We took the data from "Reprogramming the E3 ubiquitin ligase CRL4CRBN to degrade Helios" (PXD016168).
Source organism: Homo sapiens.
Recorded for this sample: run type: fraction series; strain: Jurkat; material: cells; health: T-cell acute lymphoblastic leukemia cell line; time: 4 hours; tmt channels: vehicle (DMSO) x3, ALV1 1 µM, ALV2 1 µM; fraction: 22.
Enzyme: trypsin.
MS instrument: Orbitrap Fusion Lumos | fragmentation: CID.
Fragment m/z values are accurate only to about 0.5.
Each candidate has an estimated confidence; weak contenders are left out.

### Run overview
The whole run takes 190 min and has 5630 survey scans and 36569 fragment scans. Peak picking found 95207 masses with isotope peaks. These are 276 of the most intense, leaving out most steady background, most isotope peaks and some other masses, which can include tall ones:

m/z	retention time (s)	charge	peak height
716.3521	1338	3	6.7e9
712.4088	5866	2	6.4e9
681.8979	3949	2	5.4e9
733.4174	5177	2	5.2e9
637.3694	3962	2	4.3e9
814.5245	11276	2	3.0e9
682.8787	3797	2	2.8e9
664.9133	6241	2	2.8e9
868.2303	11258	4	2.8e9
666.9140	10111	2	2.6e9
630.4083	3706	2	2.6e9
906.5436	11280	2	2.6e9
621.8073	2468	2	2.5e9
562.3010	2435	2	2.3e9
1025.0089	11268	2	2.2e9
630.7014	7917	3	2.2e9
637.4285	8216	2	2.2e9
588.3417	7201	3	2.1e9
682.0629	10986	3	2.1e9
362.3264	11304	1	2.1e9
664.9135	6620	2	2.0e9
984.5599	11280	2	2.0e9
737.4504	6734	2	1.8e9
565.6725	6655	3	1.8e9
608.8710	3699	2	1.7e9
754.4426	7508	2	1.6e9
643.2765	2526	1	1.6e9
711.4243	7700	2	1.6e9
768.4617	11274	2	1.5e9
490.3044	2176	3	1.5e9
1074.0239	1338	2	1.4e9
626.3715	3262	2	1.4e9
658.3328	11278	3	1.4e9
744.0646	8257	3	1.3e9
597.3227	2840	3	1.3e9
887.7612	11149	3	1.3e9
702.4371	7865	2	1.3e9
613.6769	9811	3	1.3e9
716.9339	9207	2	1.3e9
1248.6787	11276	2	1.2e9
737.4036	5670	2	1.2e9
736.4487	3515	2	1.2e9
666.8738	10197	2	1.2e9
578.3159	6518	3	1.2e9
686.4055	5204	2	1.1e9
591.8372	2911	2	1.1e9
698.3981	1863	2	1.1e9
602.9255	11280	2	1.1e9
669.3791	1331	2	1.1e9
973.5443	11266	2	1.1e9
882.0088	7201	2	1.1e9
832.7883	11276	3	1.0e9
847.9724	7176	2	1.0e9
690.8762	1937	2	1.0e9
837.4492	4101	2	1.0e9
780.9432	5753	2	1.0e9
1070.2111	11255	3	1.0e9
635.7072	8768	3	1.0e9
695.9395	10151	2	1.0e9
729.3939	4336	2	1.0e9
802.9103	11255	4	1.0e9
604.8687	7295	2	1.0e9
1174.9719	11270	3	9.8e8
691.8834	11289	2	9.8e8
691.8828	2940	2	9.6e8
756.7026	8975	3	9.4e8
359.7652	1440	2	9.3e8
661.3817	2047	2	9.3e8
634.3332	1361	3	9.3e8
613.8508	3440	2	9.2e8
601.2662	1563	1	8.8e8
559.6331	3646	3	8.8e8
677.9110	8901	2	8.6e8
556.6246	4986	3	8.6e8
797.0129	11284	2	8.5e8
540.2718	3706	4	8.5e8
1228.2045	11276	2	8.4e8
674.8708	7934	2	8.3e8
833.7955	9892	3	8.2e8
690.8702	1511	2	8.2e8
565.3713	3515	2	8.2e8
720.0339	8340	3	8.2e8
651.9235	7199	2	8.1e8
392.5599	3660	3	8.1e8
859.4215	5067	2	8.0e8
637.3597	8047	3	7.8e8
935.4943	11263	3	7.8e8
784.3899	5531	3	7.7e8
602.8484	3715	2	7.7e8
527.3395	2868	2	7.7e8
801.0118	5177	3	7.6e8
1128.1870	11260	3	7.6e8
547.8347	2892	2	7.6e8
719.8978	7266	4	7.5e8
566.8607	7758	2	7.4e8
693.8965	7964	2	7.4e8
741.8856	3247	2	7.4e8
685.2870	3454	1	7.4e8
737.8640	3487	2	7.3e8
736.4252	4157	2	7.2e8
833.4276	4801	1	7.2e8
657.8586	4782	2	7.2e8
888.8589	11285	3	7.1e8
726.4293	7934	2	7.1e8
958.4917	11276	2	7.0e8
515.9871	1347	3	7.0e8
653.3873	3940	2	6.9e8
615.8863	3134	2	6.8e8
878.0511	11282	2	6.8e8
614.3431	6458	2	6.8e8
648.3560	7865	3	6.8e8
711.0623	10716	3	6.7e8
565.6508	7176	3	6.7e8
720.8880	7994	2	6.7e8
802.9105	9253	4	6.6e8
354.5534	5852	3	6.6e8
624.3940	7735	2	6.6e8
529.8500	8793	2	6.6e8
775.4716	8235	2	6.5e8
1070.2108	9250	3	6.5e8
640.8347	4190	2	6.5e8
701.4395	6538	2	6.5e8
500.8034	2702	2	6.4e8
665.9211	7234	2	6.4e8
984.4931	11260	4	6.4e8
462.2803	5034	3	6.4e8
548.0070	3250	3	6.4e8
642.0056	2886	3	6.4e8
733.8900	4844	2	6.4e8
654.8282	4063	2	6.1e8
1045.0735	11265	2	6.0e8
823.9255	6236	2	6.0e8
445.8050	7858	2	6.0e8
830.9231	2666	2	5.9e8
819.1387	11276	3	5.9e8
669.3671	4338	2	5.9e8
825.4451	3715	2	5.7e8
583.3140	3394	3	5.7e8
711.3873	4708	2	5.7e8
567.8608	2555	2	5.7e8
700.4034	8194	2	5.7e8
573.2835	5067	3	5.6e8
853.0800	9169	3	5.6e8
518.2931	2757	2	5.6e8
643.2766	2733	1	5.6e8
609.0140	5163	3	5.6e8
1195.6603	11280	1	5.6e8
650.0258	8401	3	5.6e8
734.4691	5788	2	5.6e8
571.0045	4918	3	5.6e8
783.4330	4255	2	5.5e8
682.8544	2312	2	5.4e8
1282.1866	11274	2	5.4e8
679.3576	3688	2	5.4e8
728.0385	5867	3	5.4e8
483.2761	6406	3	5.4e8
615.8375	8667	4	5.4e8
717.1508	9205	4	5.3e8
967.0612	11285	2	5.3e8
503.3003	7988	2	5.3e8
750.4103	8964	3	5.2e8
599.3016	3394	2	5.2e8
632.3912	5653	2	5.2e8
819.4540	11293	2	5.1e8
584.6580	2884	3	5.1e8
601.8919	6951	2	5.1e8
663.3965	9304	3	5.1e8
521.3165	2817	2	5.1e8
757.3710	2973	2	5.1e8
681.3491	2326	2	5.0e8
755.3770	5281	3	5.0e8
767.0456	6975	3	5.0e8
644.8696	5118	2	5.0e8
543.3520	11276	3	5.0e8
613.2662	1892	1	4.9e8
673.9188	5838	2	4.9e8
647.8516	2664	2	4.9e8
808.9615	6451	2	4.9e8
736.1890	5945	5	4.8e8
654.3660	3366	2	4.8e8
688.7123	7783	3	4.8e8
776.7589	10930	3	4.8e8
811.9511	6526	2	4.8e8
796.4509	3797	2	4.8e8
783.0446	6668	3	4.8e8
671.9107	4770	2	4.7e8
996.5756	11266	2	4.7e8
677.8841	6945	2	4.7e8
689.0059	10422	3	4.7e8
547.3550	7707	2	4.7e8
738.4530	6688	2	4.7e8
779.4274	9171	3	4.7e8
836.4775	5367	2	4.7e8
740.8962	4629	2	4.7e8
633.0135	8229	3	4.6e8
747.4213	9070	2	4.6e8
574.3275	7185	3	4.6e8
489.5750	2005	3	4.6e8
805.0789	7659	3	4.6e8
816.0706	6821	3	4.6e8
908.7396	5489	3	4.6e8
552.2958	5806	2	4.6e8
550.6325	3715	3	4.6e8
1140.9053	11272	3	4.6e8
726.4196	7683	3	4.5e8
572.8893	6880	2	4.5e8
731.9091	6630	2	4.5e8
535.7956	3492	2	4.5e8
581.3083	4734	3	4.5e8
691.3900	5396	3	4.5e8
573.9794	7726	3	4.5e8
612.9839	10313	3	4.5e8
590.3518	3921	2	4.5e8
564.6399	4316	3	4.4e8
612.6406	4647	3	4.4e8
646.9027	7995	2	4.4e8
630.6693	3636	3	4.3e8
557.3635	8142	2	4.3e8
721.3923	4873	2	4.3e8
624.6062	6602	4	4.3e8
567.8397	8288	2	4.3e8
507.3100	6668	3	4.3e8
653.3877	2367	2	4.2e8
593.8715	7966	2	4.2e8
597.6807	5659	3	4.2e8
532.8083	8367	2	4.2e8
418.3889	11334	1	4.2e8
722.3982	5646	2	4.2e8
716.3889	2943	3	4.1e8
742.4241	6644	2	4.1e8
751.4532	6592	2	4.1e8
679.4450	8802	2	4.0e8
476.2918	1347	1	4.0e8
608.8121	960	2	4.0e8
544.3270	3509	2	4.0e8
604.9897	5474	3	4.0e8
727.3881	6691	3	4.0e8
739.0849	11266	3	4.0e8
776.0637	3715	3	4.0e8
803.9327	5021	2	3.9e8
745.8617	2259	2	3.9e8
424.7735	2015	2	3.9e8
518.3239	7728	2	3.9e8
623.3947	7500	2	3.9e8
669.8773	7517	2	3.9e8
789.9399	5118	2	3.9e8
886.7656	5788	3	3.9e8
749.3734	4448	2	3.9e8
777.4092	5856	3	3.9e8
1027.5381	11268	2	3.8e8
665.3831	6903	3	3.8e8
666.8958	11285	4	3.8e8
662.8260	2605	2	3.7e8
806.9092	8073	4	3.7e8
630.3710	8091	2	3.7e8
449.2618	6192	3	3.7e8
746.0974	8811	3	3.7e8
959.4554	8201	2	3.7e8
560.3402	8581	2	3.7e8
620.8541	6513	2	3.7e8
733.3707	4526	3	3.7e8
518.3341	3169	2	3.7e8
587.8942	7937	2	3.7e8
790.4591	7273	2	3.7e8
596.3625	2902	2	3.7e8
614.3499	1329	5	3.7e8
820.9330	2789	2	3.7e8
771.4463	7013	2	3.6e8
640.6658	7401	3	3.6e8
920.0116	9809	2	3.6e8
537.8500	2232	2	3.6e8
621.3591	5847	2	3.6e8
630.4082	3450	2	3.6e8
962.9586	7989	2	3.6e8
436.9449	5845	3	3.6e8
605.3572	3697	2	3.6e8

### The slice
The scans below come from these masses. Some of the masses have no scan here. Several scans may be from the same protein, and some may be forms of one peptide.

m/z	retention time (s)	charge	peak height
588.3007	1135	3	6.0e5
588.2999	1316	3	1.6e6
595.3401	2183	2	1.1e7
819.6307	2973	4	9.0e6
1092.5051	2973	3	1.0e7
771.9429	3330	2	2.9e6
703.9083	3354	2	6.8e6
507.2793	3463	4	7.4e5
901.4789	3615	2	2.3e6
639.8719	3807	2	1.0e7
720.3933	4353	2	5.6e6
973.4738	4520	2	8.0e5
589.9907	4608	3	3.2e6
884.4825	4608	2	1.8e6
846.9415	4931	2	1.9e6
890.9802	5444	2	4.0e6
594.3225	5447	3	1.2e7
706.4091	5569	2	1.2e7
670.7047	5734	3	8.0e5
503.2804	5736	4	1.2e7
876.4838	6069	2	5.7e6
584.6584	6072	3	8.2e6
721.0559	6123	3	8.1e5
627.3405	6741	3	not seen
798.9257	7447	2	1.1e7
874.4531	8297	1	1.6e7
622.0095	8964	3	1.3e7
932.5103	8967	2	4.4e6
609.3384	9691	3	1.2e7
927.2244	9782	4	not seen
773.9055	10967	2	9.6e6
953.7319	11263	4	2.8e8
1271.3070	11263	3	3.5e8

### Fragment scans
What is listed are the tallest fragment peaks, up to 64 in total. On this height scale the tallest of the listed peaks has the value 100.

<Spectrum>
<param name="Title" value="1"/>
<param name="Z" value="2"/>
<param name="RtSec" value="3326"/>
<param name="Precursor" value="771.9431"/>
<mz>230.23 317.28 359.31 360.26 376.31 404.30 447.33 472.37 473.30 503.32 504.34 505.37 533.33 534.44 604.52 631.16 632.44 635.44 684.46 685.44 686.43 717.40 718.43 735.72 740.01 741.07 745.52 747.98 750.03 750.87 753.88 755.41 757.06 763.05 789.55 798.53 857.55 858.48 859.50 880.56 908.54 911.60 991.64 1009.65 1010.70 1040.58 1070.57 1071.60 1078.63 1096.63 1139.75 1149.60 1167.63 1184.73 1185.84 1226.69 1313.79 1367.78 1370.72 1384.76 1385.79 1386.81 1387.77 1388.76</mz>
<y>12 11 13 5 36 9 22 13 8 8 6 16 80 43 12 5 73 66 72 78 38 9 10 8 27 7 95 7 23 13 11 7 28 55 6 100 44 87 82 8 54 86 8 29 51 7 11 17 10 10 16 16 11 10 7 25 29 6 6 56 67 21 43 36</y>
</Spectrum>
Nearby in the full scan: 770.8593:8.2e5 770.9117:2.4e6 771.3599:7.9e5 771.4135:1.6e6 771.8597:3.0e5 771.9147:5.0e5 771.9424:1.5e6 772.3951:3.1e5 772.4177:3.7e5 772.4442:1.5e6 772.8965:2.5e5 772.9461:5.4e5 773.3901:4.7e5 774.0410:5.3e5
Assignment: (tmt)-SSEVLYTSAK(tmt)
Certainty: almost certain
From: Nesprin-2 (SYNE2, Q8WXH0)
Peak identities: {"b1+": 317.28, "y1-NH3+": 359.31, "y1+ or a2+": 376.31, "b2+": 404.30, "y2+": 447.33, "a3+": 505.37, "b3+": 533.33, "y3+": 534.44, "b4+": 632.44, "y4+": 635.44, "b5+": 745.52, "precursor-H2O++": 763.05, "y5+": 798.53, "a6+": 880.56, "b6+": 908.54, "y6+": 911.60, "b7-H2O+": 991.64, "b7+": 1009.65, "y7+": 1010.70, "b8-H2O+": 1078.63, "b8+": 1096.63, "y8+": 1139.75, "b9-H2O+": 1149.60, "b9+": 1167.63, "y9+": 1226.69}

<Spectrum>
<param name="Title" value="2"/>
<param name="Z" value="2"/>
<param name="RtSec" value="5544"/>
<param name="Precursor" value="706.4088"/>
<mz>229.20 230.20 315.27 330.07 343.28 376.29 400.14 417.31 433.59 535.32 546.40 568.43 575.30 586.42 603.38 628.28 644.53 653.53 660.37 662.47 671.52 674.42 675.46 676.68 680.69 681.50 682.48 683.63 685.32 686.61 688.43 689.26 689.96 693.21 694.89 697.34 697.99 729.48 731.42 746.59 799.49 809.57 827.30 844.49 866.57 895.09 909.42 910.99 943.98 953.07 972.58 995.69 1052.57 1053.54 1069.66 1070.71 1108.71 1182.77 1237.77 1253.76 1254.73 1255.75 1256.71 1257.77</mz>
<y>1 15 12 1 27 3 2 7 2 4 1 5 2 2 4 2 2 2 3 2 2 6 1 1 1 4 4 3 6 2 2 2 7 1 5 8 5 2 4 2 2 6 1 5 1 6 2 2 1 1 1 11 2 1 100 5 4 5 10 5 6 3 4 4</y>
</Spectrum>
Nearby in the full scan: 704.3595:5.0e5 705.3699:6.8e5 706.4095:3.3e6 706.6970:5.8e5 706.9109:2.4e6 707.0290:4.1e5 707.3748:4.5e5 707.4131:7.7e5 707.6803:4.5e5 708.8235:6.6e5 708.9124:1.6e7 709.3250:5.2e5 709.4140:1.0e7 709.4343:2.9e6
Assignment: (tmt)-LPQLQGEIER
Certainty: almost certain
From: Nesprin-2 (SYNE2, Q8WXH0)
Peak identities: {"a1+": 315.27, "b1+": 343.28, "y3+": 417.31, "y9++": 535.32, "b3+": 568.43, "y5-NH3+": 586.42, "y5+": 603.38, "a4+": 653.53, "b4+": 681.50, "precursor-H2O++": 697.34, "y6+": 731.42, "b5+": 809.57, "y7+": 844.49, "b6+": 866.57, "b7+": 995.69, "y9+": 1069.66, "y9+ isotope": 1070.71, "b8+": 1108.71, "b9+": 1237.77}

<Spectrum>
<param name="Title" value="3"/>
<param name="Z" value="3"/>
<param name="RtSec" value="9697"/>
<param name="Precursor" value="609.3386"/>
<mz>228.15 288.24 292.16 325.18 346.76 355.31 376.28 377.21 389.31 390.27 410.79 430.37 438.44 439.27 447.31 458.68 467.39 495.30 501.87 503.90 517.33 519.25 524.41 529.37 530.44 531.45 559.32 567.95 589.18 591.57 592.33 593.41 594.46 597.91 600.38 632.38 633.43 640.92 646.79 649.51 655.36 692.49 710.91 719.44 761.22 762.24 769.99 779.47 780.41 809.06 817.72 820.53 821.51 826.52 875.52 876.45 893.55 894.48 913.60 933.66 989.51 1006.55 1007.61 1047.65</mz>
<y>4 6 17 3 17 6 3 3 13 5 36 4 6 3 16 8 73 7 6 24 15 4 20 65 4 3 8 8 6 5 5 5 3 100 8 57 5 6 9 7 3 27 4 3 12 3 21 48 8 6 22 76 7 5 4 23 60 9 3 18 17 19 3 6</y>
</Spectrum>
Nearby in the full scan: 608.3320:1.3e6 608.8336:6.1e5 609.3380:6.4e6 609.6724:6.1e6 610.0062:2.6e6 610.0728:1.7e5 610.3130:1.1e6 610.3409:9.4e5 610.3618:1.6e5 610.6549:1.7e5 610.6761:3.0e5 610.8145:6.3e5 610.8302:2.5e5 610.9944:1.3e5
Assignment: (tmt)-SLVYQLNFDQTLR
Certainty: almost certain
From: Alpha-1,6-mannosyl-glycoprotein 2-beta-N-acetylglucosaminyltransferase (MGAT2, Q10469)
Peak identities: {"y2+": 288.24, "b4++": 346.76, "y3+": 389.31, "b5++": 410.79, "b2+": 430.37, "y7++": 447.31, "b6++": 467.39, "y8++": 503.90, "y4+": 517.33, "b7++": 524.41, "b3+": 529.37, "b3+ isotope": 530.44, "y9++": 567.95, "b8++": 597.91, "y5+": 632.38, "y5+ isotope": 633.43, "y10++": 649.51, "b9++": 655.36, "b4+": 692.49, "b10++": 719.44, "b11-H2O++": 761.22, "b11++": 769.99, "y6+": 779.47, "y6+ isotope": 780.41, "b12-H2O++": 817.72, "b5+": 820.53, "b5+ isotope": 821.51, "b12++": 826.52, "y7-H2O+": 875.52, "y7-NH3+": 876.45, "y7+": 893.55, "y7+ isotope": 894.48, "b6+": 933.66, "y8-NH3+": 989.51, "y8+": 1006.55, "y8+ isotope": 1007.61, "b7+": 1047.65}

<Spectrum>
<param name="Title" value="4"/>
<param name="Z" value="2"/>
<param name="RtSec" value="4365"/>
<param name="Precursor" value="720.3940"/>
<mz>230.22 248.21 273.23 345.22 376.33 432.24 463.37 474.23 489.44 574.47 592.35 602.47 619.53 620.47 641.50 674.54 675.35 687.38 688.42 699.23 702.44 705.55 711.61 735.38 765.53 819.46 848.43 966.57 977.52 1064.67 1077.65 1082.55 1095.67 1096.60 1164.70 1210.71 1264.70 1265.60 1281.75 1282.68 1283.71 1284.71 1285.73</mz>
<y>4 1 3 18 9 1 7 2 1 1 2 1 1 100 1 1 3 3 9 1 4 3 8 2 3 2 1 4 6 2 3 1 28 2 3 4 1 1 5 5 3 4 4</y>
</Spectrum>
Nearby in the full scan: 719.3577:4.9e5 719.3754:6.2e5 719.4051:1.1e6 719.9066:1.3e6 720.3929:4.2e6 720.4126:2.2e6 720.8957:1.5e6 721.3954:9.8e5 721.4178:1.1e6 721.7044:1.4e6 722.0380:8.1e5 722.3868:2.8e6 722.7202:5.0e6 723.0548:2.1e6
Assignment: (tmt)-N(deam)EFNLESK(tmt)
Certainty: almost certain
From: Ras-related protein Rab-11A (RAB11A, P62491) (or a close relative)
Peak identities: {"b1+": 345.22, "y1+": 376.33, "y2+": 463.37, "b2+": 474.23, "y3+": 592.35, "y4-H2O+": 687.38, "y4-NH3+": 688.42, "y4+": 705.55, "precursor-H2O++": 711.61, "b4+": 735.38, "b5+": 848.43, "y6+": 966.57, "b6+": 977.52, "y7-H2O+": 1077.65, "y7+": 1095.67, "y7+ isotope": 1096.60}

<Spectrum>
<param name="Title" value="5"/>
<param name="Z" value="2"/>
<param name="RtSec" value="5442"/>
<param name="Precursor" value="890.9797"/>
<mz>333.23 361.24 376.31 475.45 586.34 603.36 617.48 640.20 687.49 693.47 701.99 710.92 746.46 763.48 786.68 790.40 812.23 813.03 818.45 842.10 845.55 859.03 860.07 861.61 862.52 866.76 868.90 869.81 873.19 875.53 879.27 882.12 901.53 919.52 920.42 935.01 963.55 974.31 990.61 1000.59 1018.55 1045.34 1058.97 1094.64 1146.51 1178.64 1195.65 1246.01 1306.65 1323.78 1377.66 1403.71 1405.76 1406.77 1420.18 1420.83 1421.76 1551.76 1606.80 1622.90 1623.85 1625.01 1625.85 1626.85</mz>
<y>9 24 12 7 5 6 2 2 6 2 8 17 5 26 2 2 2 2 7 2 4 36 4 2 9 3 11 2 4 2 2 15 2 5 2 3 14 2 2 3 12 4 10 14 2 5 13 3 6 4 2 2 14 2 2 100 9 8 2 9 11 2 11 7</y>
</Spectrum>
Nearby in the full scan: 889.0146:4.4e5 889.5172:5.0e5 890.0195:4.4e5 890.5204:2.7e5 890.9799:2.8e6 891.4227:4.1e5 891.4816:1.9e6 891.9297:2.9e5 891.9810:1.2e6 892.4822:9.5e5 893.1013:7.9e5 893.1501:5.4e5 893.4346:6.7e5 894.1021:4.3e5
Assignment: (tmt)-MPQTMTVC(cam)QVK(tmt)
Certainty: almost certain
From: 5'-3' exoribonuclease 1 (XRN1, Q8IZH2)
Peak identities: {"a1+": 333.23, "b1+": 361.24, "y1+": 376.31, "y2+": 475.45, "b3+": 586.34, "y3+": 603.36, "b4+": 687.49, "y10++": 710.92, "y4-NH3+": 746.46, "y4+": 763.48, "a5+": 790.40, "b5+": 818.45, "y5-NH3+": 845.55, "y5+": 862.52, "precursor-H2O++": 882.12, "b6-H2O+": 901.53, "b6+": 919.52, "b6+ isotope": 920.42, "y6+": 963.55, "a7+": 990.61, "b7-H2O+": 1000.59, "b7+": 1018.55, "y7+": 1094.64, "y8+": 1195.65, "b9+": 1306.65, "y9+": 1323.78, "a10+": 1377.66, "y10-NH3+": 1403.71, "b10+": 1405.76, "b10+ isotope": 1406.77, "y10+": 1420.83, "y10+ isotope": 1421.76}

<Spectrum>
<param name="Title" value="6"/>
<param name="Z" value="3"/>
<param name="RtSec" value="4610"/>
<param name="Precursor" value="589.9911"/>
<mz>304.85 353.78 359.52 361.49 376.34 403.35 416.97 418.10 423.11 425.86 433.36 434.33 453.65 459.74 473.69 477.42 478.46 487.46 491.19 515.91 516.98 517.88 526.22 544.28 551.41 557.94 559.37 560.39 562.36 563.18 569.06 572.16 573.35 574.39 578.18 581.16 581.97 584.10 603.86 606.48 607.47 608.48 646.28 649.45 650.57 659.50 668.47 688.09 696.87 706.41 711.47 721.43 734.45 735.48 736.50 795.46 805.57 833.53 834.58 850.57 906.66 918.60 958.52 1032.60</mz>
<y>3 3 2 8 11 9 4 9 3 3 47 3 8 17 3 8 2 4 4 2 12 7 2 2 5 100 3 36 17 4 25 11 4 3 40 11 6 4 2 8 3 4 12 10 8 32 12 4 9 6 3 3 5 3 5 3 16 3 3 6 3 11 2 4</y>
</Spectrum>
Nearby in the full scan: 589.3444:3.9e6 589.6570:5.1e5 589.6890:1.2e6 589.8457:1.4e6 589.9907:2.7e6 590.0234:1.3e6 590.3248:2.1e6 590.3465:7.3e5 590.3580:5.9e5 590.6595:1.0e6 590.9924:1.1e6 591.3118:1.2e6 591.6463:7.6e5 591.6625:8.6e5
Assignment: (tmt)-ESLM(ox)VLNSSEGK(tmt)
Certainty: almost certain
From: Nesprin-2 (SYNE2, Q8WXH0)
Peak identities: {"y1+": 376.34, "b5++": 403.35, "y6++": 425.86, "y2+": 433.36, "y2+ isotope": 434.33, "b6++": 459.74, "b7++": 516.98, "b3+": 559.37, "b8++": 560.39, "y3+": 562.36, "y3+ isotope": 563.18, "b9++": 603.86, "y4+": 649.45, "b10-H2O++": 659.50, "b10++": 668.47, "b11++": 696.87, "b4+": 706.41, "y5+": 736.50, "b5+": 805.57, "y6+": 850.57, "b6+": 918.60, "b7+": 1032.60}

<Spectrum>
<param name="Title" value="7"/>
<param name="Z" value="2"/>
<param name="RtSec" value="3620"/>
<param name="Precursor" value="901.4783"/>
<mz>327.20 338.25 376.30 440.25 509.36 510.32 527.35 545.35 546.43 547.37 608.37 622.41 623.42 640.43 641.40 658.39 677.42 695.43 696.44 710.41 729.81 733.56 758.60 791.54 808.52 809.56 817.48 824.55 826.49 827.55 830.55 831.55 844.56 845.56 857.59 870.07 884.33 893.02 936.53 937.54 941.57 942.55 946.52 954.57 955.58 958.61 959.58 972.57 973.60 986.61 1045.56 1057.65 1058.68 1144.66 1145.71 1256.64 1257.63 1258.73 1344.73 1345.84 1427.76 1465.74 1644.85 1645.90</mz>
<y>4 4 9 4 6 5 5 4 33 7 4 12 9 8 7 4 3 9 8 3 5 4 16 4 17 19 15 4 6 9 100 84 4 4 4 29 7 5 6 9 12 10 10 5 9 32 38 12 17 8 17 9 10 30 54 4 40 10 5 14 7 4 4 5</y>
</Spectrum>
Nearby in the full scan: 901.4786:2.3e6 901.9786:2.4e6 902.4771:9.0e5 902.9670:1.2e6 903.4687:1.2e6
Assignment: NETLSISVQPGEGNK(tmt)
Certainty: almost certain
From: Structural maintenance of chromosomes protein 6 (SMC6, Q96SB8)
Peak identities: {"b3-H2O+": 327.20, "y1+": 376.30, "b4-H2O+": 440.25, "b5-H2O+": 527.35, "b5+": 545.35, "y3+": 547.37, "b6-H2O+": 640.43, "y5+": 733.56, "b8-H2O+": 826.49, "b8-NH3+": 827.55, "y6+": 830.55, "y7-NH3+": 941.57, "b9-H2O+": 954.57, "b9-NH3+": 955.58, "y7+": 958.61, "b9+": 972.57, "y8+": 1057.65, "y9+": 1144.66, "y10+": 1257.63, "y10+ isotope": 1258.73, "y11+": 1344.73}

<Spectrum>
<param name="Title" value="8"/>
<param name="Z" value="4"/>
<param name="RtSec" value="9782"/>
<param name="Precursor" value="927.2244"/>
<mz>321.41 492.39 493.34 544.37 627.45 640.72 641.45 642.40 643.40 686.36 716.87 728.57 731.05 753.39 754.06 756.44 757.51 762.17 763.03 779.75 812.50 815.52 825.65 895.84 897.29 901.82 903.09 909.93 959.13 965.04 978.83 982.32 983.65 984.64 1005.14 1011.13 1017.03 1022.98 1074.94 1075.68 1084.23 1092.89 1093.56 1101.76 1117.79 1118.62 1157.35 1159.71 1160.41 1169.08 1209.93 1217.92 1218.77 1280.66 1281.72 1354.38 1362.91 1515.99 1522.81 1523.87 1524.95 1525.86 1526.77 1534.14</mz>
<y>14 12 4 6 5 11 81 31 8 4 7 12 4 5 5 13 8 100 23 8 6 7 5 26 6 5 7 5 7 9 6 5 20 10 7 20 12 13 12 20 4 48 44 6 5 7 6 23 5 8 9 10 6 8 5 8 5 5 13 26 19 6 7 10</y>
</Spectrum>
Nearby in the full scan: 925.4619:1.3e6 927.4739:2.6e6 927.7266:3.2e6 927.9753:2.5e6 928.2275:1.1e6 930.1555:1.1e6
Assignment: (tmt)-LAQTLSC(cam)NYNQPSLDDVSVVDSSPASSPPAK(tmt)
Certainty: highly likely
From: Nesprin-2 (SYNE2, Q8WXH0)
Peak identities: {"y4++": 321.41, "y8++": 492.39, "y3+": 544.37, "y4+": 641.45, "y4+ isotope": 642.40, "y12++": 686.36, "y5+ or a5+": 728.57, "b5+": 756.44, "b5+ isotope": 757.51, "b11++": 762.17, "y6+": 815.52, "b6-H2O+": 825.65, "b15-H2O++": 959.13, "y8+": 983.65, "y8+ isotope": 984.64, "b17++": 1074.94, "y20++": 1092.89, "b18++": 1118.62, "b20++": 1217.92, "b9+": 1280.66, "b9+ isotope": 1281.72, "b11+": 1522.81}

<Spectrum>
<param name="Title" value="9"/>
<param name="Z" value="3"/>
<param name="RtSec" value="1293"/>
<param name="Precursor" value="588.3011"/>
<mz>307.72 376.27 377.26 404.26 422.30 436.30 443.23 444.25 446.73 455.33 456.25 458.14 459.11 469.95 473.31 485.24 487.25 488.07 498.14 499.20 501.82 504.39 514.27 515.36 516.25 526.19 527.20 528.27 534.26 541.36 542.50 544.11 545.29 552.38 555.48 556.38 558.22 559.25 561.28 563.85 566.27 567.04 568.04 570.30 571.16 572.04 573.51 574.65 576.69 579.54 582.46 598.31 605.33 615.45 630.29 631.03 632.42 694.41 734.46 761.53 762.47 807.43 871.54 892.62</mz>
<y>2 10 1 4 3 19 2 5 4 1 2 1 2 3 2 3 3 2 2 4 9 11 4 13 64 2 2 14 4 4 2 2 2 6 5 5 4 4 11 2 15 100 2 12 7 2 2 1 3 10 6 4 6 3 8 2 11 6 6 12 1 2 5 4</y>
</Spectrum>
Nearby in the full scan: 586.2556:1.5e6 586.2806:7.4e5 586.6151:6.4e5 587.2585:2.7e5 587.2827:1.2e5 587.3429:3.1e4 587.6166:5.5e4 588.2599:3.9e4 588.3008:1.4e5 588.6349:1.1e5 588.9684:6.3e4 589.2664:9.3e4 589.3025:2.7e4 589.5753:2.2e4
Assignment: (tmt)-M(ox)VEEHMEQQK(tmt)
Certainty: almost certain
From: Structural maintenance of chromosomes protein 6 (SMC6, Q96SB8)
Peak identities: {"y1+": 376.27, "b5++": 436.30, "b6++": 501.82, "y2+": 504.39, "y6++": 515.36, "b7++": 566.27, "b3+": 605.33, "y3-NH3+": 615.45, "b8++": 630.29, "y3+": 632.42, "b4+": 734.46, "y4+": 761.53, "y4+ isotope": 762.47, "b5+": 871.54, "y5+": 892.62}

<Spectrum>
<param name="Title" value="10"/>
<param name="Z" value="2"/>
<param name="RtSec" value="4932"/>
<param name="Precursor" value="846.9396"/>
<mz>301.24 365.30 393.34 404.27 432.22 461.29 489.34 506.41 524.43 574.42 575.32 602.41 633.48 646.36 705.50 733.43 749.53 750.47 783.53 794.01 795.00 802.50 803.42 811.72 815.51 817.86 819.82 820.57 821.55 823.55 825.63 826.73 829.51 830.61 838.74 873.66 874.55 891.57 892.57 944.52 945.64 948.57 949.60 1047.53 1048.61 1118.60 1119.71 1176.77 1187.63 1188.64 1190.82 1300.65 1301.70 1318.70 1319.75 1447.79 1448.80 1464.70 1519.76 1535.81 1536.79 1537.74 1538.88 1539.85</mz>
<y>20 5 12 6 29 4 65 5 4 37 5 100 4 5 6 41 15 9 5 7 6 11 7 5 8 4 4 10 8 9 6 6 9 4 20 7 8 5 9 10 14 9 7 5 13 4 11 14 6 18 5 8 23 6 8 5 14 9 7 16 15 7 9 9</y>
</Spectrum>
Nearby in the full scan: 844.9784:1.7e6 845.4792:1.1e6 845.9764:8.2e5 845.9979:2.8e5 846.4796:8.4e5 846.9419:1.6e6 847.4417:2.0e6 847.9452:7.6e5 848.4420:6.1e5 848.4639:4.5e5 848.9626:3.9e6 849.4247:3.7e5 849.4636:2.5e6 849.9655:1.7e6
Assignment: (tmt)-YLNEAAGVAAEEAR
Certainty: almost certain
From: 5'-3' exoribonuclease 1 (XRN1, Q8IZH2)
Peak identities: {"a1+": 365.30, "b1+": 393.34, "b2-NH3+": 489.34, "b2+": 506.41, "y5+": 575.32, "b3-H2O+": 602.41, "y6+": 646.36, "b4+": 749.53, "b4+ isotope": 750.47, "y8+ or b5-H2O+": 802.50, "b5+": 820.57, "b6-NH3+": 874.55, "b6+": 891.57, "y10+": 944.52, "b7+": 948.57, "b7+ isotope": 949.60, "b8+": 1047.53, "b9+": 1118.60, "y12+": 1187.63, "b11-NH3+": 1301.70, "b11+": 1318.70, "b12+": 1447.79}

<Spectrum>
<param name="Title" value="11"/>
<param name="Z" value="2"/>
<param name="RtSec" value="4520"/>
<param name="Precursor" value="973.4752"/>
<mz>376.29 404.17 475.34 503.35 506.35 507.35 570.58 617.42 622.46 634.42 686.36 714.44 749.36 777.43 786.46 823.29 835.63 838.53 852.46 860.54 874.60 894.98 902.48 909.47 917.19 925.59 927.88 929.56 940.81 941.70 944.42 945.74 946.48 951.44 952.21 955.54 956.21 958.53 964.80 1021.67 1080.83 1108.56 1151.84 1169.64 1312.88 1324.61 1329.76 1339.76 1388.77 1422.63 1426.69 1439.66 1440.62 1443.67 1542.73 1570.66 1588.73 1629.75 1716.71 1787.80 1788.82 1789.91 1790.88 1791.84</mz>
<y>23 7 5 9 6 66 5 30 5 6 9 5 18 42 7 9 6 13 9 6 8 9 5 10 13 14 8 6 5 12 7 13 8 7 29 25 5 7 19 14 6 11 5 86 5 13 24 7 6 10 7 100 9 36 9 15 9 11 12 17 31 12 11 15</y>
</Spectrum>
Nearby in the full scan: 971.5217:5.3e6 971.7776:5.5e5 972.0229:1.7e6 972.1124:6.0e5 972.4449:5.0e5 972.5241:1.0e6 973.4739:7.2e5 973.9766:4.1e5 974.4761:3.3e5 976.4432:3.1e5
Assignment: (tmt)-SSVNC(cam)PFSSQ(deam)DMK(tmt)
Certainty: almost certain
From: ATP-dependent RNA helicase A (DHX9, Q08211)
Peak identities: {"y1+ or a2+": 376.29, "b2+": 404.17, "a3+": 475.34, "b3+": 503.35, "y2+": 507.35, "b4+": 617.42, "y3+": 622.46, "a5+": 749.36, "b5+": 777.43, "y5+": 838.53, "b6+": 874.60, "y6+": 925.59, "precursor-H2O++": 964.80, "b7+": 1021.67, "b8+": 1108.56, "y8+": 1169.64, "b10+": 1324.61, "y9+": 1329.76, "b11-NH3+": 1422.63, "y10-NH3+": 1426.69, "b11+": 1439.66, "b11+ isotope": 1440.62, "y10+": 1443.67, "y11+": 1542.73, "b12+": 1570.66, "y12+": 1629.75}

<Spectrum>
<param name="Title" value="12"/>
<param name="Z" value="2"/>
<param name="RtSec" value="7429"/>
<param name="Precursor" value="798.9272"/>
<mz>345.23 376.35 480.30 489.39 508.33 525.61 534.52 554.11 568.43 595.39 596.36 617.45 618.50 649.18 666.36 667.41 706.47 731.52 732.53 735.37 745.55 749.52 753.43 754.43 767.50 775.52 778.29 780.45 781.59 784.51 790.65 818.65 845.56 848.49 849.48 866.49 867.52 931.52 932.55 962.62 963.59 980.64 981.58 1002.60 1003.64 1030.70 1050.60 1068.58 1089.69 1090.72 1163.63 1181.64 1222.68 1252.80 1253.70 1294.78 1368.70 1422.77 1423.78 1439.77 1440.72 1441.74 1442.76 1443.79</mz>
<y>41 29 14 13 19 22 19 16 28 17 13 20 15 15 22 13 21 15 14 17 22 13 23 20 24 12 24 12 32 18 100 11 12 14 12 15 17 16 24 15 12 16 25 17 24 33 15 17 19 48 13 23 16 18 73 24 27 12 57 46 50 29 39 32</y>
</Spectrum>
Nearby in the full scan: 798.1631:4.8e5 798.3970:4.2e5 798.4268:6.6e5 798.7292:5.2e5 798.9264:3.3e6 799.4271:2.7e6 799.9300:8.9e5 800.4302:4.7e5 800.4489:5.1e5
Assignment: (tmt)-DYSASINSLLER
Certainty: almost certain
From: Nesprin-2 (SYNE2, Q8WXH0)
Peak identities: {"b1+": 345.23, "a2+": 480.30, "b2+": 508.33, "b3+": 595.39, "y5+": 617.45, "b4+": 666.36, "y6+": 731.52, "b5-H2O+": 735.37, "b5+": 753.43, "b6-H2O+": 848.49, "b6+": 866.49, "y8+": 931.52, "b7-H2O+": 962.62, "b7+": 980.64, "y9+": 1002.60, "y10+": 1089.69, "b9-NH3+": 1163.63, "y11+": 1252.80, "b11+": 1422.77}

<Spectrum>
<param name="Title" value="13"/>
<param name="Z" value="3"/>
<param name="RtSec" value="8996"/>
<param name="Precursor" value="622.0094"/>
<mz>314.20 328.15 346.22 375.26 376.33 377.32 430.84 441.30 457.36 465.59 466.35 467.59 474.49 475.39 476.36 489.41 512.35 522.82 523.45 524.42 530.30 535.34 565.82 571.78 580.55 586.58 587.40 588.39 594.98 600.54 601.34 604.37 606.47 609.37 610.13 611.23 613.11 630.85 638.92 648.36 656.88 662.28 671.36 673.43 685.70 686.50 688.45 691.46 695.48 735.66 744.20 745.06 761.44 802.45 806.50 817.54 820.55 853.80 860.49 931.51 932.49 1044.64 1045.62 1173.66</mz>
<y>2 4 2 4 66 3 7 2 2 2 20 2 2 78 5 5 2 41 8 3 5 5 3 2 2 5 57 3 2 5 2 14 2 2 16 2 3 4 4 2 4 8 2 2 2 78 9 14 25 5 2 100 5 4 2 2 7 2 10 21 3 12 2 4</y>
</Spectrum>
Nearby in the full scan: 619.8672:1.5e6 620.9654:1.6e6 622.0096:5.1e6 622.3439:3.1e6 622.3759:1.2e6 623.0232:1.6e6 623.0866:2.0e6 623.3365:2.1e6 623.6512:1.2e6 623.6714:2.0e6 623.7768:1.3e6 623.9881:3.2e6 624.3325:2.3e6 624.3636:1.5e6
Assignment: (tmt)-MADDVVAIESEVK(tmt)
Certainty: almost certain
From: Nesprin-2 (SYNE2, Q8WXH0)
Peak identities: {"y1+": 376.33, "y1+ isotope": 377.32, "b6++": 430.84, "b7++": 466.35, "y2+": 475.39, "y2+ isotope": 476.36, "b8++": 522.82, "b9++": 587.40, "y3+": 604.37, "b10++": 630.85, "b4+": 662.28, "y4-H2O+": 673.43, "b11-H2O++": 686.50, "y4+": 691.46, "b11++": 695.48, "b12++": 745.06, "b5+": 761.44, "y5-H2O+": 802.45, "y5+": 820.55, "b6+": 860.49, "b7+": 931.51, "b7+ isotope": 932.49, "b8+": 1044.64, "b8+ isotope": 1045.62, "b9+": 1173.66}

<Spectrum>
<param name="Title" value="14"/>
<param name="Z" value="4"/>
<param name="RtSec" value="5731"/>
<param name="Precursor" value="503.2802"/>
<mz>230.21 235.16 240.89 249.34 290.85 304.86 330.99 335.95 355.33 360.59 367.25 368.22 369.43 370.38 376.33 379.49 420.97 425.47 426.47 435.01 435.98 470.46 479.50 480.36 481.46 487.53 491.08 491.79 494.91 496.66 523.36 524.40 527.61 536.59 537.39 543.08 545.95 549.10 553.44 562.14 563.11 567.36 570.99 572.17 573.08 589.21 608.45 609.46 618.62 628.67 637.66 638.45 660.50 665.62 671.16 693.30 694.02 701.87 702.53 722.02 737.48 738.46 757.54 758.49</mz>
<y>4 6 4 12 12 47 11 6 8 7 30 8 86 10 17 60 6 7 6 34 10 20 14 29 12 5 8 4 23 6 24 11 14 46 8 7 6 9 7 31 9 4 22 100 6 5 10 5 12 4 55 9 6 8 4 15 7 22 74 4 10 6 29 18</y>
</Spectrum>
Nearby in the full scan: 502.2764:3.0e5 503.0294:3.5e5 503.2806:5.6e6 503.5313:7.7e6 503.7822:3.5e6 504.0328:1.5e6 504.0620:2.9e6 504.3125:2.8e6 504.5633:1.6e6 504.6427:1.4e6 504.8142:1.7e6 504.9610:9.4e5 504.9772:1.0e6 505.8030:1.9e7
Assignment: (tmt)-HLQEMANSLPHFK(tmt)
Certainty: almost certain
From: Nesprin-2 (SYNE2, Q8WXH0)
Peak identities: {"b3++": 304.86, "b1+": 367.25, "b1+ isotope": 368.22, "b4++": 369.43, "y1+": 376.33, "y4++": 379.49, "b5++": 435.01, "b6++ or y6-H2O++": 470.46, "y6++": 479.50, "b2+": 480.36, "b2+ isotope": 481.46, "y2+": 523.36, "b7++ or y7-H2O++": 527.61, "y7++": 536.59, "b8++": 570.99, "y8++": 572.17, "b3+": 608.45, "b3+ isotope": 609.46, "y9++": 637.66, "y3+": 660.50, "y10++": 701.87, "b4+": 737.48, "b4+ isotope": 738.46, "y4+": 757.54, "y4+ isotope": 758.49}

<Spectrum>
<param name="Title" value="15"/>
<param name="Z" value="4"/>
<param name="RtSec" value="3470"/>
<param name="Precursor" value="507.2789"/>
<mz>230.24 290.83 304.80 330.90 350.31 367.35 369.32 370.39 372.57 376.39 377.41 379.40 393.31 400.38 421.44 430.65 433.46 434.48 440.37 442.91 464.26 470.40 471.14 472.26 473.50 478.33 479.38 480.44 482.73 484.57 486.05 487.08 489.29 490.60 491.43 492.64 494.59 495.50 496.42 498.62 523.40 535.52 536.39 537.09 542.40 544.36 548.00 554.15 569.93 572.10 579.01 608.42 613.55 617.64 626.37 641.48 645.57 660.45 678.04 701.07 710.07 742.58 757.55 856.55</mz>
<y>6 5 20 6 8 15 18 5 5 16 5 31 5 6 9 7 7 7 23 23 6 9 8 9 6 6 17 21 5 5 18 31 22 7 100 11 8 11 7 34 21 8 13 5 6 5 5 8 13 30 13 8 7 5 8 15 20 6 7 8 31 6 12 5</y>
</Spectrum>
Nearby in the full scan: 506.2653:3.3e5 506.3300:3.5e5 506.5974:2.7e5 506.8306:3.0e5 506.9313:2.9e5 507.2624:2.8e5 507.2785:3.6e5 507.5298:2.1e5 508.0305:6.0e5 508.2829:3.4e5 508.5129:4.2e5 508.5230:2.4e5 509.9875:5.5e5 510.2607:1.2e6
Relative to scan 14, this peptide measures about 15.99 Da heavier. Recurring here: that scan's y1+, y2+, y3+, y4+, y4++, y6++, y7++ and y8++. Moved by the same mass, divided by the ion's charge: that scan's b5++ to 442.91, b8++ to 579.01, y9++ to 645.57, y10++ to 710.07.
Assignment: (tmt)-HLQEM(ox)ANSLPHFK(tmt)
Certainty: almost certain
From: Nesprin-2 (SYNE2, Q8WXH0)
Peak identities: {"b3++": 304.80, "b1+": 367.35, "b4++": 369.32, "y1+": 376.39, "y1+ isotope": 377.41, "y4++": 379.40, "b5++": 442.91, "b6++": 478.33, "y6++": 479.38, "b2+": 480.44, "y2+": 523.40, "b7++": 535.52, "y7++": 536.39, "b8-H2O++": 569.93, "y8++": 572.10, "b8++": 579.01, "b3+": 608.42, "y9++": 645.57, "y3+": 660.45, "y10-H2O++": 701.07, "y10++": 710.07, "y4+": 757.55, "a5+": 856.55}

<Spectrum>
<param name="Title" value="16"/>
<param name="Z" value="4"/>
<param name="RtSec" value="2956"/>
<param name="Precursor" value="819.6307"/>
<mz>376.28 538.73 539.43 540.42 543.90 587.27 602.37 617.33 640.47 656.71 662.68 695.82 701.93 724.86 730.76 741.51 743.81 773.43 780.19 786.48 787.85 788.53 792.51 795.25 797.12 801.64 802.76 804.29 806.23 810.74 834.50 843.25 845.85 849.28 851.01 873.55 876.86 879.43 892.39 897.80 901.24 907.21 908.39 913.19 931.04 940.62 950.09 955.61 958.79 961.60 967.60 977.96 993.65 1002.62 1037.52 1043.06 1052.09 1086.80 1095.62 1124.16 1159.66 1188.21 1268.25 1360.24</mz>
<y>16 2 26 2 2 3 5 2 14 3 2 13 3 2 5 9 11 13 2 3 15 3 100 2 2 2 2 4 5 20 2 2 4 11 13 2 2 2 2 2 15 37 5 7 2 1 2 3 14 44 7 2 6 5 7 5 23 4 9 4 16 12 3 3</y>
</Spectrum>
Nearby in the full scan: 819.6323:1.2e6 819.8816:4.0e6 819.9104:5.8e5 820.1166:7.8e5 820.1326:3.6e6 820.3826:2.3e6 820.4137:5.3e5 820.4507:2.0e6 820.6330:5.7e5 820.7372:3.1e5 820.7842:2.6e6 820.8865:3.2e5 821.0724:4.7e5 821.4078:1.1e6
Assignment: (tmt)-YC(cam)ADQQPENHEVDTSVSGAGC(cam)TTYK(tmt)
Certainty: almost certain
From: RAB7A-interacting MON1-CCZ1 complex subunit 1 (RIMOC1, A6NDU8)
Peak identities: {"y1+": 376.28, "y2+": 539.43, "y2+ isotope": 540.42, "y8++": 543.90, "y3+": 640.47, "y4+": 741.51, "y13++": 788.53, "b11-H2O++ or b20+++": 792.51, "b12++": 851.01, "b15++": 1002.62, "b16-H2O++": 1043.06, "b16++": 1052.09, "b17++": 1095.62, "b18++": 1124.16, "b19++": 1159.66, "b20++": 1188.21, "b21++": 1268.25, "b23-H2O++": 1360.24}

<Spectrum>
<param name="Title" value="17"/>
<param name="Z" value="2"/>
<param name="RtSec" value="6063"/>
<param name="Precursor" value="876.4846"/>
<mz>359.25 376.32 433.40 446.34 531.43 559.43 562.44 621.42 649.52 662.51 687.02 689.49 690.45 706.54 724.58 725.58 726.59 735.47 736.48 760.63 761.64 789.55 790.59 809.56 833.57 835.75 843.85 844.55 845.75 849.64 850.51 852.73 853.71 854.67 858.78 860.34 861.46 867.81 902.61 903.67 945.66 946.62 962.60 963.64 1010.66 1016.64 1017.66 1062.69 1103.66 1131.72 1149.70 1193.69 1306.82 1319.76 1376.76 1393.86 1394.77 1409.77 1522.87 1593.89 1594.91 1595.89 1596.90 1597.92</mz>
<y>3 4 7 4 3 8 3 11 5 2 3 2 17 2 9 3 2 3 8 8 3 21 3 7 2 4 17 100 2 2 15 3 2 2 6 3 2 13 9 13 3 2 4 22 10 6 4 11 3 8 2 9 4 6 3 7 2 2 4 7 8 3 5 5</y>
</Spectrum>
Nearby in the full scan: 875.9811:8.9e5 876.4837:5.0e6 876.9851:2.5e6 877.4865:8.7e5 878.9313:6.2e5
Compared with scan 6, the neutral mass is about 16.00 Da lighter. The peaks in common include that scan's b3+, y1+, y2+, y3+, y4+, y5+ and y6+. Moved by the same mass: scan 6's b4+ to 690.45, b5+ to 789.55, b6+ to 902.61, b7+ to 1016.64.
Assignment: (tmt)-ESLMVLNSSEGK(tmt)
Certainty: almost certain
From: Nesprin-2 (SYNE2, Q8WXH0)
Peak identities: {"b1+": 359.25, "y1+": 376.32, "y2+": 433.40, "b2+": 446.34, "a3+": 531.43, "b3+": 559.43, "y3+": 562.44, "y4+": 649.52, "a4+": 662.51, "b4+": 690.45, "y5+": 736.48, "b5+": 789.55, "b5+ isotope": 790.59, "y6-NH3+": 833.57, "y6+": 850.51, "precursor-H2O++": 867.81, "b6+": 902.61, "y7-H2O+": 945.66, "y7+": 963.64, "b7+": 1016.64, "b7+ isotope": 1017.66, "y8+": 1062.69, "b8+": 1103.66, "y9+": 1193.69, "y10+": 1306.82, "b10+": 1319.76, "y11+": 1393.86, "y11+ isotope": 1394.77}

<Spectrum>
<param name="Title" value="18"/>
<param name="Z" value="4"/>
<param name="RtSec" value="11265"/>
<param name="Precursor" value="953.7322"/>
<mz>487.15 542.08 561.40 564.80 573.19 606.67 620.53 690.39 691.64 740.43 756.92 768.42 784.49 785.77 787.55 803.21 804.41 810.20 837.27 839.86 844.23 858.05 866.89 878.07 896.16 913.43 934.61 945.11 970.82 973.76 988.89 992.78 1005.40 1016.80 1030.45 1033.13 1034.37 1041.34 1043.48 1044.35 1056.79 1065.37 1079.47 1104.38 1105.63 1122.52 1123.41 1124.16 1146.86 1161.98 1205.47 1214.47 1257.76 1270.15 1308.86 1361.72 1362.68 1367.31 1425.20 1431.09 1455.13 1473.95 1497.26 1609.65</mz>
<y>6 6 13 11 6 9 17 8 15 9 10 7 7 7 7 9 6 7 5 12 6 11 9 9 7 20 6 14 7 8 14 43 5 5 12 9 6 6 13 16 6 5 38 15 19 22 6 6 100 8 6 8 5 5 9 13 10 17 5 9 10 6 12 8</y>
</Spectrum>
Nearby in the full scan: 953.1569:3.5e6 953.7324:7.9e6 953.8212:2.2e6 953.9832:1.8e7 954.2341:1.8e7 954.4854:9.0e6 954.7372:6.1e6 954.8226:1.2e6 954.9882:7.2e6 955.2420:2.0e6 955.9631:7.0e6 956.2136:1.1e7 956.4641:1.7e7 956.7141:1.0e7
Assignment: (tmt)-EEQEVQATLESEEVDLNAGLHGNWTLENAK(tmt)
Certainty: highly likely
From: ATP-dependent RNA helicase A (DHX9, Q08211)
Peak identities: {"y3+": 561.40, "y4+": 690.39, "b5+": 844.23, "b15++": 973.76, "b16++": 1030.45, "y17++": 1041.34, "b7+": 1043.48, "y18++": 1105.63, "b18++": 1122.52, "b9+": 1257.76, "b23++": 1361.72, "b24++": 1455.13}

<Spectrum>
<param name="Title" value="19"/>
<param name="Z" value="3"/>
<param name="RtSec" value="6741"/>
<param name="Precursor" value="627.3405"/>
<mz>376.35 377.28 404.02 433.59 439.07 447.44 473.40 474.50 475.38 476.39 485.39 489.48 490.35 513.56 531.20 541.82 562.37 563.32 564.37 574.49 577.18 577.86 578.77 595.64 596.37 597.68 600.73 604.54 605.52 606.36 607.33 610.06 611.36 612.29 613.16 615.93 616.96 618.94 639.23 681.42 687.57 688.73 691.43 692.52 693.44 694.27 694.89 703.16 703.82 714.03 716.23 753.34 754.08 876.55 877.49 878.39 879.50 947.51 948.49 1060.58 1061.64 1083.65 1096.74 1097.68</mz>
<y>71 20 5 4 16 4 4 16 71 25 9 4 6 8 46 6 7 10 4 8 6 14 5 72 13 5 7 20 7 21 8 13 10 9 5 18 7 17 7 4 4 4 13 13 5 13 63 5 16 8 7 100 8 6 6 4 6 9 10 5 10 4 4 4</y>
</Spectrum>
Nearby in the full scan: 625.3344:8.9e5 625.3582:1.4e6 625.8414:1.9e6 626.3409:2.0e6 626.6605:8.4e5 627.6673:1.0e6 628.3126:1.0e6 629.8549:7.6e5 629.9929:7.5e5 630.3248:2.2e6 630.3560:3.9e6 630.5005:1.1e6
Against scan 13, the neutral mass is about 15.99 Da heavier. Shared peaks include scan 13's y1+, y2+, y3+ and y4+. Moved by the same mass, divided by the ion's charge: scan 13's b6+ to 876.55, b6++ to 439.07, b7+ to 947.51, b7++ to 474.50, b8+ to 1060.58.
Assignment: (tmt)-M(ox)ADDVVAIESEVK(tmt)
Certainty: almost certain
From: Nesprin-2 (SYNE2, Q8WXH0)
Peak identities: {"y1+": 376.35, "b6++": 439.07, "b7++": 474.50, "y2+": 475.38, "y2+ isotope": 476.39, "b8++": 531.20, "b3+": 563.32, "b3+ isotope": 564.37, "b9++": 595.64, "y3+": 604.54, "y3+ isotope": 605.52, "y4+": 691.43, "b11++": 703.82, "b12++": 753.34, "b6+": 876.55, "b7+": 947.51, "b8+": 1060.58}

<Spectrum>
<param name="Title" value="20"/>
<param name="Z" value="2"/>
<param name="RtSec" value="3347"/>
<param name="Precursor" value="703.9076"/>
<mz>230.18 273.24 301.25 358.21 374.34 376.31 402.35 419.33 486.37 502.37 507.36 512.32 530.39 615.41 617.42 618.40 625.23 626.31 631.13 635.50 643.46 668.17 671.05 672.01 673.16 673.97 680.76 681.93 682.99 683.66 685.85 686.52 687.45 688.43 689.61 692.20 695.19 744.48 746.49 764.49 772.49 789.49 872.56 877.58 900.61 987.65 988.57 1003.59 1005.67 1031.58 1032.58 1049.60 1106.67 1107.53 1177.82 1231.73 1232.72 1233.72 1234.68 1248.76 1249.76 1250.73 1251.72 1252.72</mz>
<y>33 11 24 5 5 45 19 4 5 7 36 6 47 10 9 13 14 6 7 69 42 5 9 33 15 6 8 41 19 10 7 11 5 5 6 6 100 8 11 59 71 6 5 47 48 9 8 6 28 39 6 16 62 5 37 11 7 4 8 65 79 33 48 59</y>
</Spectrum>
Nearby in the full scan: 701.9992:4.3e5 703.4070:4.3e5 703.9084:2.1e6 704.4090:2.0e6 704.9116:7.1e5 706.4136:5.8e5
Assignment: (tmt)-ATQLEQMK(tmt)
Certainty: almost certain
From: Structural maintenance of chromosomes protein 6 (SMC6, Q96SB8)
Peak identities: {"a1+": 273.24, "b1+": 301.25, "a2+": 374.34, "y1+": 376.31, "b2+": 402.35, "a3+": 502.37, "y2+": 507.36, "b3-H2O+": 512.32, "b3+": 530.39, "y3-H2O+": 617.42, "y3-NH3+": 618.40, "y3+": 635.50, "b4+": 643.46, "precursor-H2O++": 695.19, "a5+": 744.48, "y4-H2O+": 746.49, "y4+": 764.49, "b5+": 772.49, "a6+": 872.56, "y5+": 877.58, "b6+": 900.61, "y6-H2O+": 987.65, "a7+": 1003.59, "y6+": 1005.67, "b7+": 1031.58, "b7+ isotope": 1032.58, "y7+": 1106.67, "y7+ isotope": 1107.53}

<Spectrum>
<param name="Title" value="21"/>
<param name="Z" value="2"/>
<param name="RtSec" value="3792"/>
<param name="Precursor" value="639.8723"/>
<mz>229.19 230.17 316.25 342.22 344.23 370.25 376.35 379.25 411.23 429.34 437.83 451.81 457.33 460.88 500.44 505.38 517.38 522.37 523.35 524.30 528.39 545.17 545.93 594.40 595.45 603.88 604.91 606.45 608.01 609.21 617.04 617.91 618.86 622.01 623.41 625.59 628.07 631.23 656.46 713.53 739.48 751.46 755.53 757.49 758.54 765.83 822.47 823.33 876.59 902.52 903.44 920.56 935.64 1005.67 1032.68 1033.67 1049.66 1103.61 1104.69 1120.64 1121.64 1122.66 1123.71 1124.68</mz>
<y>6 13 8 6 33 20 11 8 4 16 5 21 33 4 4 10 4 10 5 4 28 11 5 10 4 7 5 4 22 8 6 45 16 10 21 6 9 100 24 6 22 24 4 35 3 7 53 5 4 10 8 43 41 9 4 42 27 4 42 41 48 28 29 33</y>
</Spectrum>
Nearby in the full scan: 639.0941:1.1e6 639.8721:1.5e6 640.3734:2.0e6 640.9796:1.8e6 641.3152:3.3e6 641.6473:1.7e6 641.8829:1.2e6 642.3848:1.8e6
Assignment: (tmt)-NLAQTYLAR
Certainty: almost certain
From: Protein PML (PML, P29590)
Peak identities: {"y2-NH3+": 229.19, "a1+": 316.25, "y3-NH3+": 342.22, "b1+": 344.23, "y6++": 376.35, "a2+": 429.34, "b2+": 457.33, "a3+": 500.44, "y4-NH3+": 505.38, "y4+": 522.37, "b3+": 528.39, "y5-NH3+": 606.45, "y5+": 623.41, "precursor-H2O++": 631.23, "b4+": 656.46, "b5-H2O+": 739.48, "y6+": 751.46, "b5+": 757.49, "b5+ isotope": 758.54, "y7+": 822.47, "y7+ isotope": 823.33, "b6-H2O+": 902.52, "b6+": 920.56, "y8+": 935.64, "a7+": 1005.67, "b7+": 1033.67, "b8+": 1104.69}

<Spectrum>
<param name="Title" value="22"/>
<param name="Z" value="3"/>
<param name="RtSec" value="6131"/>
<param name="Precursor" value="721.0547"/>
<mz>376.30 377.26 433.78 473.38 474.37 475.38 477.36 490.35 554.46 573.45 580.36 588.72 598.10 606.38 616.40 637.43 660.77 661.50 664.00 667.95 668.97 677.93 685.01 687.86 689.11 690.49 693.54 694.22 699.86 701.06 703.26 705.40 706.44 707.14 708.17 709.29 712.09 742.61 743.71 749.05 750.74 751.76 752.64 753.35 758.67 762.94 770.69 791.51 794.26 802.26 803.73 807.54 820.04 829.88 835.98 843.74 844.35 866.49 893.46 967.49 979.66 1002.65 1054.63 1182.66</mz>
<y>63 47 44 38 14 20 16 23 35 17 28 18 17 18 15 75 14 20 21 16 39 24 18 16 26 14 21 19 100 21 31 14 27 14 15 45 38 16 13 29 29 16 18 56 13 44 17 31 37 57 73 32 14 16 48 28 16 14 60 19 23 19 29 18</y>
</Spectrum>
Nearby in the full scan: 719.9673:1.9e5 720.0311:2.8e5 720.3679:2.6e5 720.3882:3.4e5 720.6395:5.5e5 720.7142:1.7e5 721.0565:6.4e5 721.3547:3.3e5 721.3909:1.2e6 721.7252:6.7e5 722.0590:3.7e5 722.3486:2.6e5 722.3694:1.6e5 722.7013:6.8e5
Assignment: (tmt)-EGISHLIQSC(cam)GLGGM(ox)K(tmt)
Certainty: almost certain
From: Solute carrier family 12 member 6 (SLC12A6, Q9UHW9)
Peak identities: {"y1+": 376.30, "b6++": 433.78, "b7++": 490.35, "b8++": 554.46, "y3+": 580.36, "b9++": 598.10, "b4+": 616.40, "y4+": 637.43, "b10-H2O++": 668.97, "b10++": 677.93, "b11++": 706.44, "b5+": 753.35, "b12++": 762.94, "b13++": 791.51, "y6+": 807.54, "b14++": 820.04, "b6+": 866.49, "b15++": 893.46, "y7+": 967.49, "b7+": 979.66, "y8+": 1054.63, "y9+": 1182.66}

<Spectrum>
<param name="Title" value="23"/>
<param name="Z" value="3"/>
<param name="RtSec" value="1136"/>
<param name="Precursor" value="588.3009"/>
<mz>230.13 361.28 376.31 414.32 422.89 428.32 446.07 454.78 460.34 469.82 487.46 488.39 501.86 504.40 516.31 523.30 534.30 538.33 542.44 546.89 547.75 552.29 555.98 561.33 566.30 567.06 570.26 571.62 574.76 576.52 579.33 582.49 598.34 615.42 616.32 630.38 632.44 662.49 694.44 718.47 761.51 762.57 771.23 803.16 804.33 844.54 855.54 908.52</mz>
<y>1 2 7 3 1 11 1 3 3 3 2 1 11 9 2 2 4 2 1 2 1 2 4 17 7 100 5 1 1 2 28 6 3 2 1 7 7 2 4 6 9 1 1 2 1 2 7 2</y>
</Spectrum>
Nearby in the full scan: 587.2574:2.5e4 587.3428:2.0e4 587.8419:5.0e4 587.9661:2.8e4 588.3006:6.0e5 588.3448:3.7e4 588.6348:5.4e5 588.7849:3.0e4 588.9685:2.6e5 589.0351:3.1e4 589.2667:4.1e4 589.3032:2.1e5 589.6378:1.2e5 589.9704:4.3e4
The same precursor as scan 9, but 3 min earlier. A modification may sit on another residue here, which would move the fragments between the two sites. Shared peaks include that scan's b6++, b7++, b8++, y1+, y2+, y3+ and y4+.
Assignment: (tmt)-MVEEHM(ox)EQQK(tmt)
Certainty: almost certain
From: Structural maintenance of chromosomes protein 6 (SMC6, Q96SB8)
Peak identities: {"y1+": 376.31, "b5++": 428.32, "y5++": 454.78, "b2+": 460.34, "b6++": 501.86, "y2+": 504.40, "y6++": 523.30, "a3+": 561.33, "b7++": 566.30, "b8++": 630.38, "y3+": 632.44, "b9++": 694.44, "b4+": 718.47, "y4+": 761.51, "y4+ isotope": 762.57, "b5+": 855.54, "y5+": 908.52}

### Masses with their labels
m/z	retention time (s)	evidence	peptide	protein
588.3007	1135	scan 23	(tmt)-MVEEHM(ox)EQQK(tmt)	SMC6
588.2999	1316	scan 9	(tmt)-M(ox)VEEHMEQQK(tmt)	SMC6
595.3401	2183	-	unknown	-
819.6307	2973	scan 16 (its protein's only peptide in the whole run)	(tmt)-YC(cam)ADQQPENHEVDTSVSGAGC(cam)TTYK(tmt)	RIMOC1 (rests on one peptide)
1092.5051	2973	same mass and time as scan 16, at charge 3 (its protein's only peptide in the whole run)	(tmt)-YC(cam)ADQQPENHEVDTSVSGAGC(cam)TTYK(tmt)	RIMOC1 (rests on one peptide)
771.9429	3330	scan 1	(tmt)-SSEVLYTSAK(tmt)	SYNE2
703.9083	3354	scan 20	(tmt)-ATQLEQMK(tmt)	SMC6
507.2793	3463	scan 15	(tmt)-HLQEM(ox)ANSLPHFK(tmt)	SYNE2
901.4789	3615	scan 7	NETLSISVQPGEGNK(tmt)	SMC6
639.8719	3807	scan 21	(tmt)-NLAQTYLAR	PML
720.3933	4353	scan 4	(tmt)-N(deam)EFNLESK(tmt)	RAB11A (or a close relative)
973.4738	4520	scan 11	(tmt)-SSVNC(cam)PFSSQ(deam)DMK(tmt)	DHX9
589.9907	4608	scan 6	(tmt)-ESLM(ox)VLNSSEGK(tmt)	SYNE2
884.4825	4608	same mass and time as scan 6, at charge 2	(tmt)-ESLM(ox)VLNSSEGK(tmt)	SYNE2
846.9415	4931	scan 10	(tmt)-YLNEAAGVAAEEAR	XRN1
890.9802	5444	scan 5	(tmt)-MPQTMTVC(cam)QVK(tmt)	XRN1
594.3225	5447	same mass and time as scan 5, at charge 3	(tmt)-MPQTMTVC(cam)QVK(tmt)	XRN1
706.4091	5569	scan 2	(tmt)-LPQLQGEIER	SYNE2
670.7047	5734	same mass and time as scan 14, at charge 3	(tmt)-HLQEMANSLPHFK(tmt)	SYNE2
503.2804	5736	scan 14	(tmt)-HLQEMANSLPHFK(tmt)	SYNE2
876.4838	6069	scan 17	(tmt)-ESLMVLNSSEGK(tmt)	SYNE2
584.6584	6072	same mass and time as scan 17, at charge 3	(tmt)-ESLMVLNSSEGK(tmt)	SYNE2
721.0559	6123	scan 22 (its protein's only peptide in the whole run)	(tmt)-EGISHLIQSC(cam)GLGGM(ox)K(tmt)	SLC12A6 (rests on one peptide)
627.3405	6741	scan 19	(tmt)-M(ox)ADDVVAIESEVK(tmt)	SYNE2
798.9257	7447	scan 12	(tmt)-DYSASINSLLER	SYNE2
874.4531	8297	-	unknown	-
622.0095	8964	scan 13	(tmt)-MADDVVAIESEVK(tmt)	SYNE2
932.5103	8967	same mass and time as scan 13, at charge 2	(tmt)-MADDVVAIESEVK(tmt)	SYNE2
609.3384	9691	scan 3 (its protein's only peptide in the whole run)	(tmt)-SLVYQLNFDQTLR	MGAT2 (rests on one peptide)
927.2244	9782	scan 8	(tmt)-LAQTLSC(cam)NYNQPSLDDVSVVDSSPASSPPAK(tmt)	SYNE2
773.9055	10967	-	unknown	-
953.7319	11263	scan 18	(tmt)-EEQEVQATLESEEVDLNAGLHGNWTLENAK(tmt)	DHX9
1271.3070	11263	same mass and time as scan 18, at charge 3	(tmt)-EEQEVQATLESEEVDLNAGLHGNWTLENAK(tmt)	DHX9

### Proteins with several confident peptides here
- Scans 1, 2, 6, 8, 12, 13, 14, 15, 17 and 19: 7 peptides of Nesprin-2 (SYNE2, Q8WXH0). These scans cover residues 140-170, 1107-1118, 1486-1498, 2062-2073, 3888-3900, 4032-4041 and 6164-6173 of its 6885 residues.
- Scans 5 and 10: 2 peptides of 5'-3' exoribonuclease 1 (XRN1, Q8IZH2). These scans cover residues 369-382 and 1465-1475 of its 1706 residues.
- Scans 7, 9, 20 and 23: 3 peptides of Structural maintenance of chromosomes protein 6 (SMC6, Q96SB8). These scans cover residues 213-220, 754-763 and 964-978 of its 1091 residues.
- Scans 11 and 18: 2 peptides of ATP-dependent RNA helicase A (DHX9, Q08211). These scans cover residues 153-182 and 1025-1037 of its 1270 residues.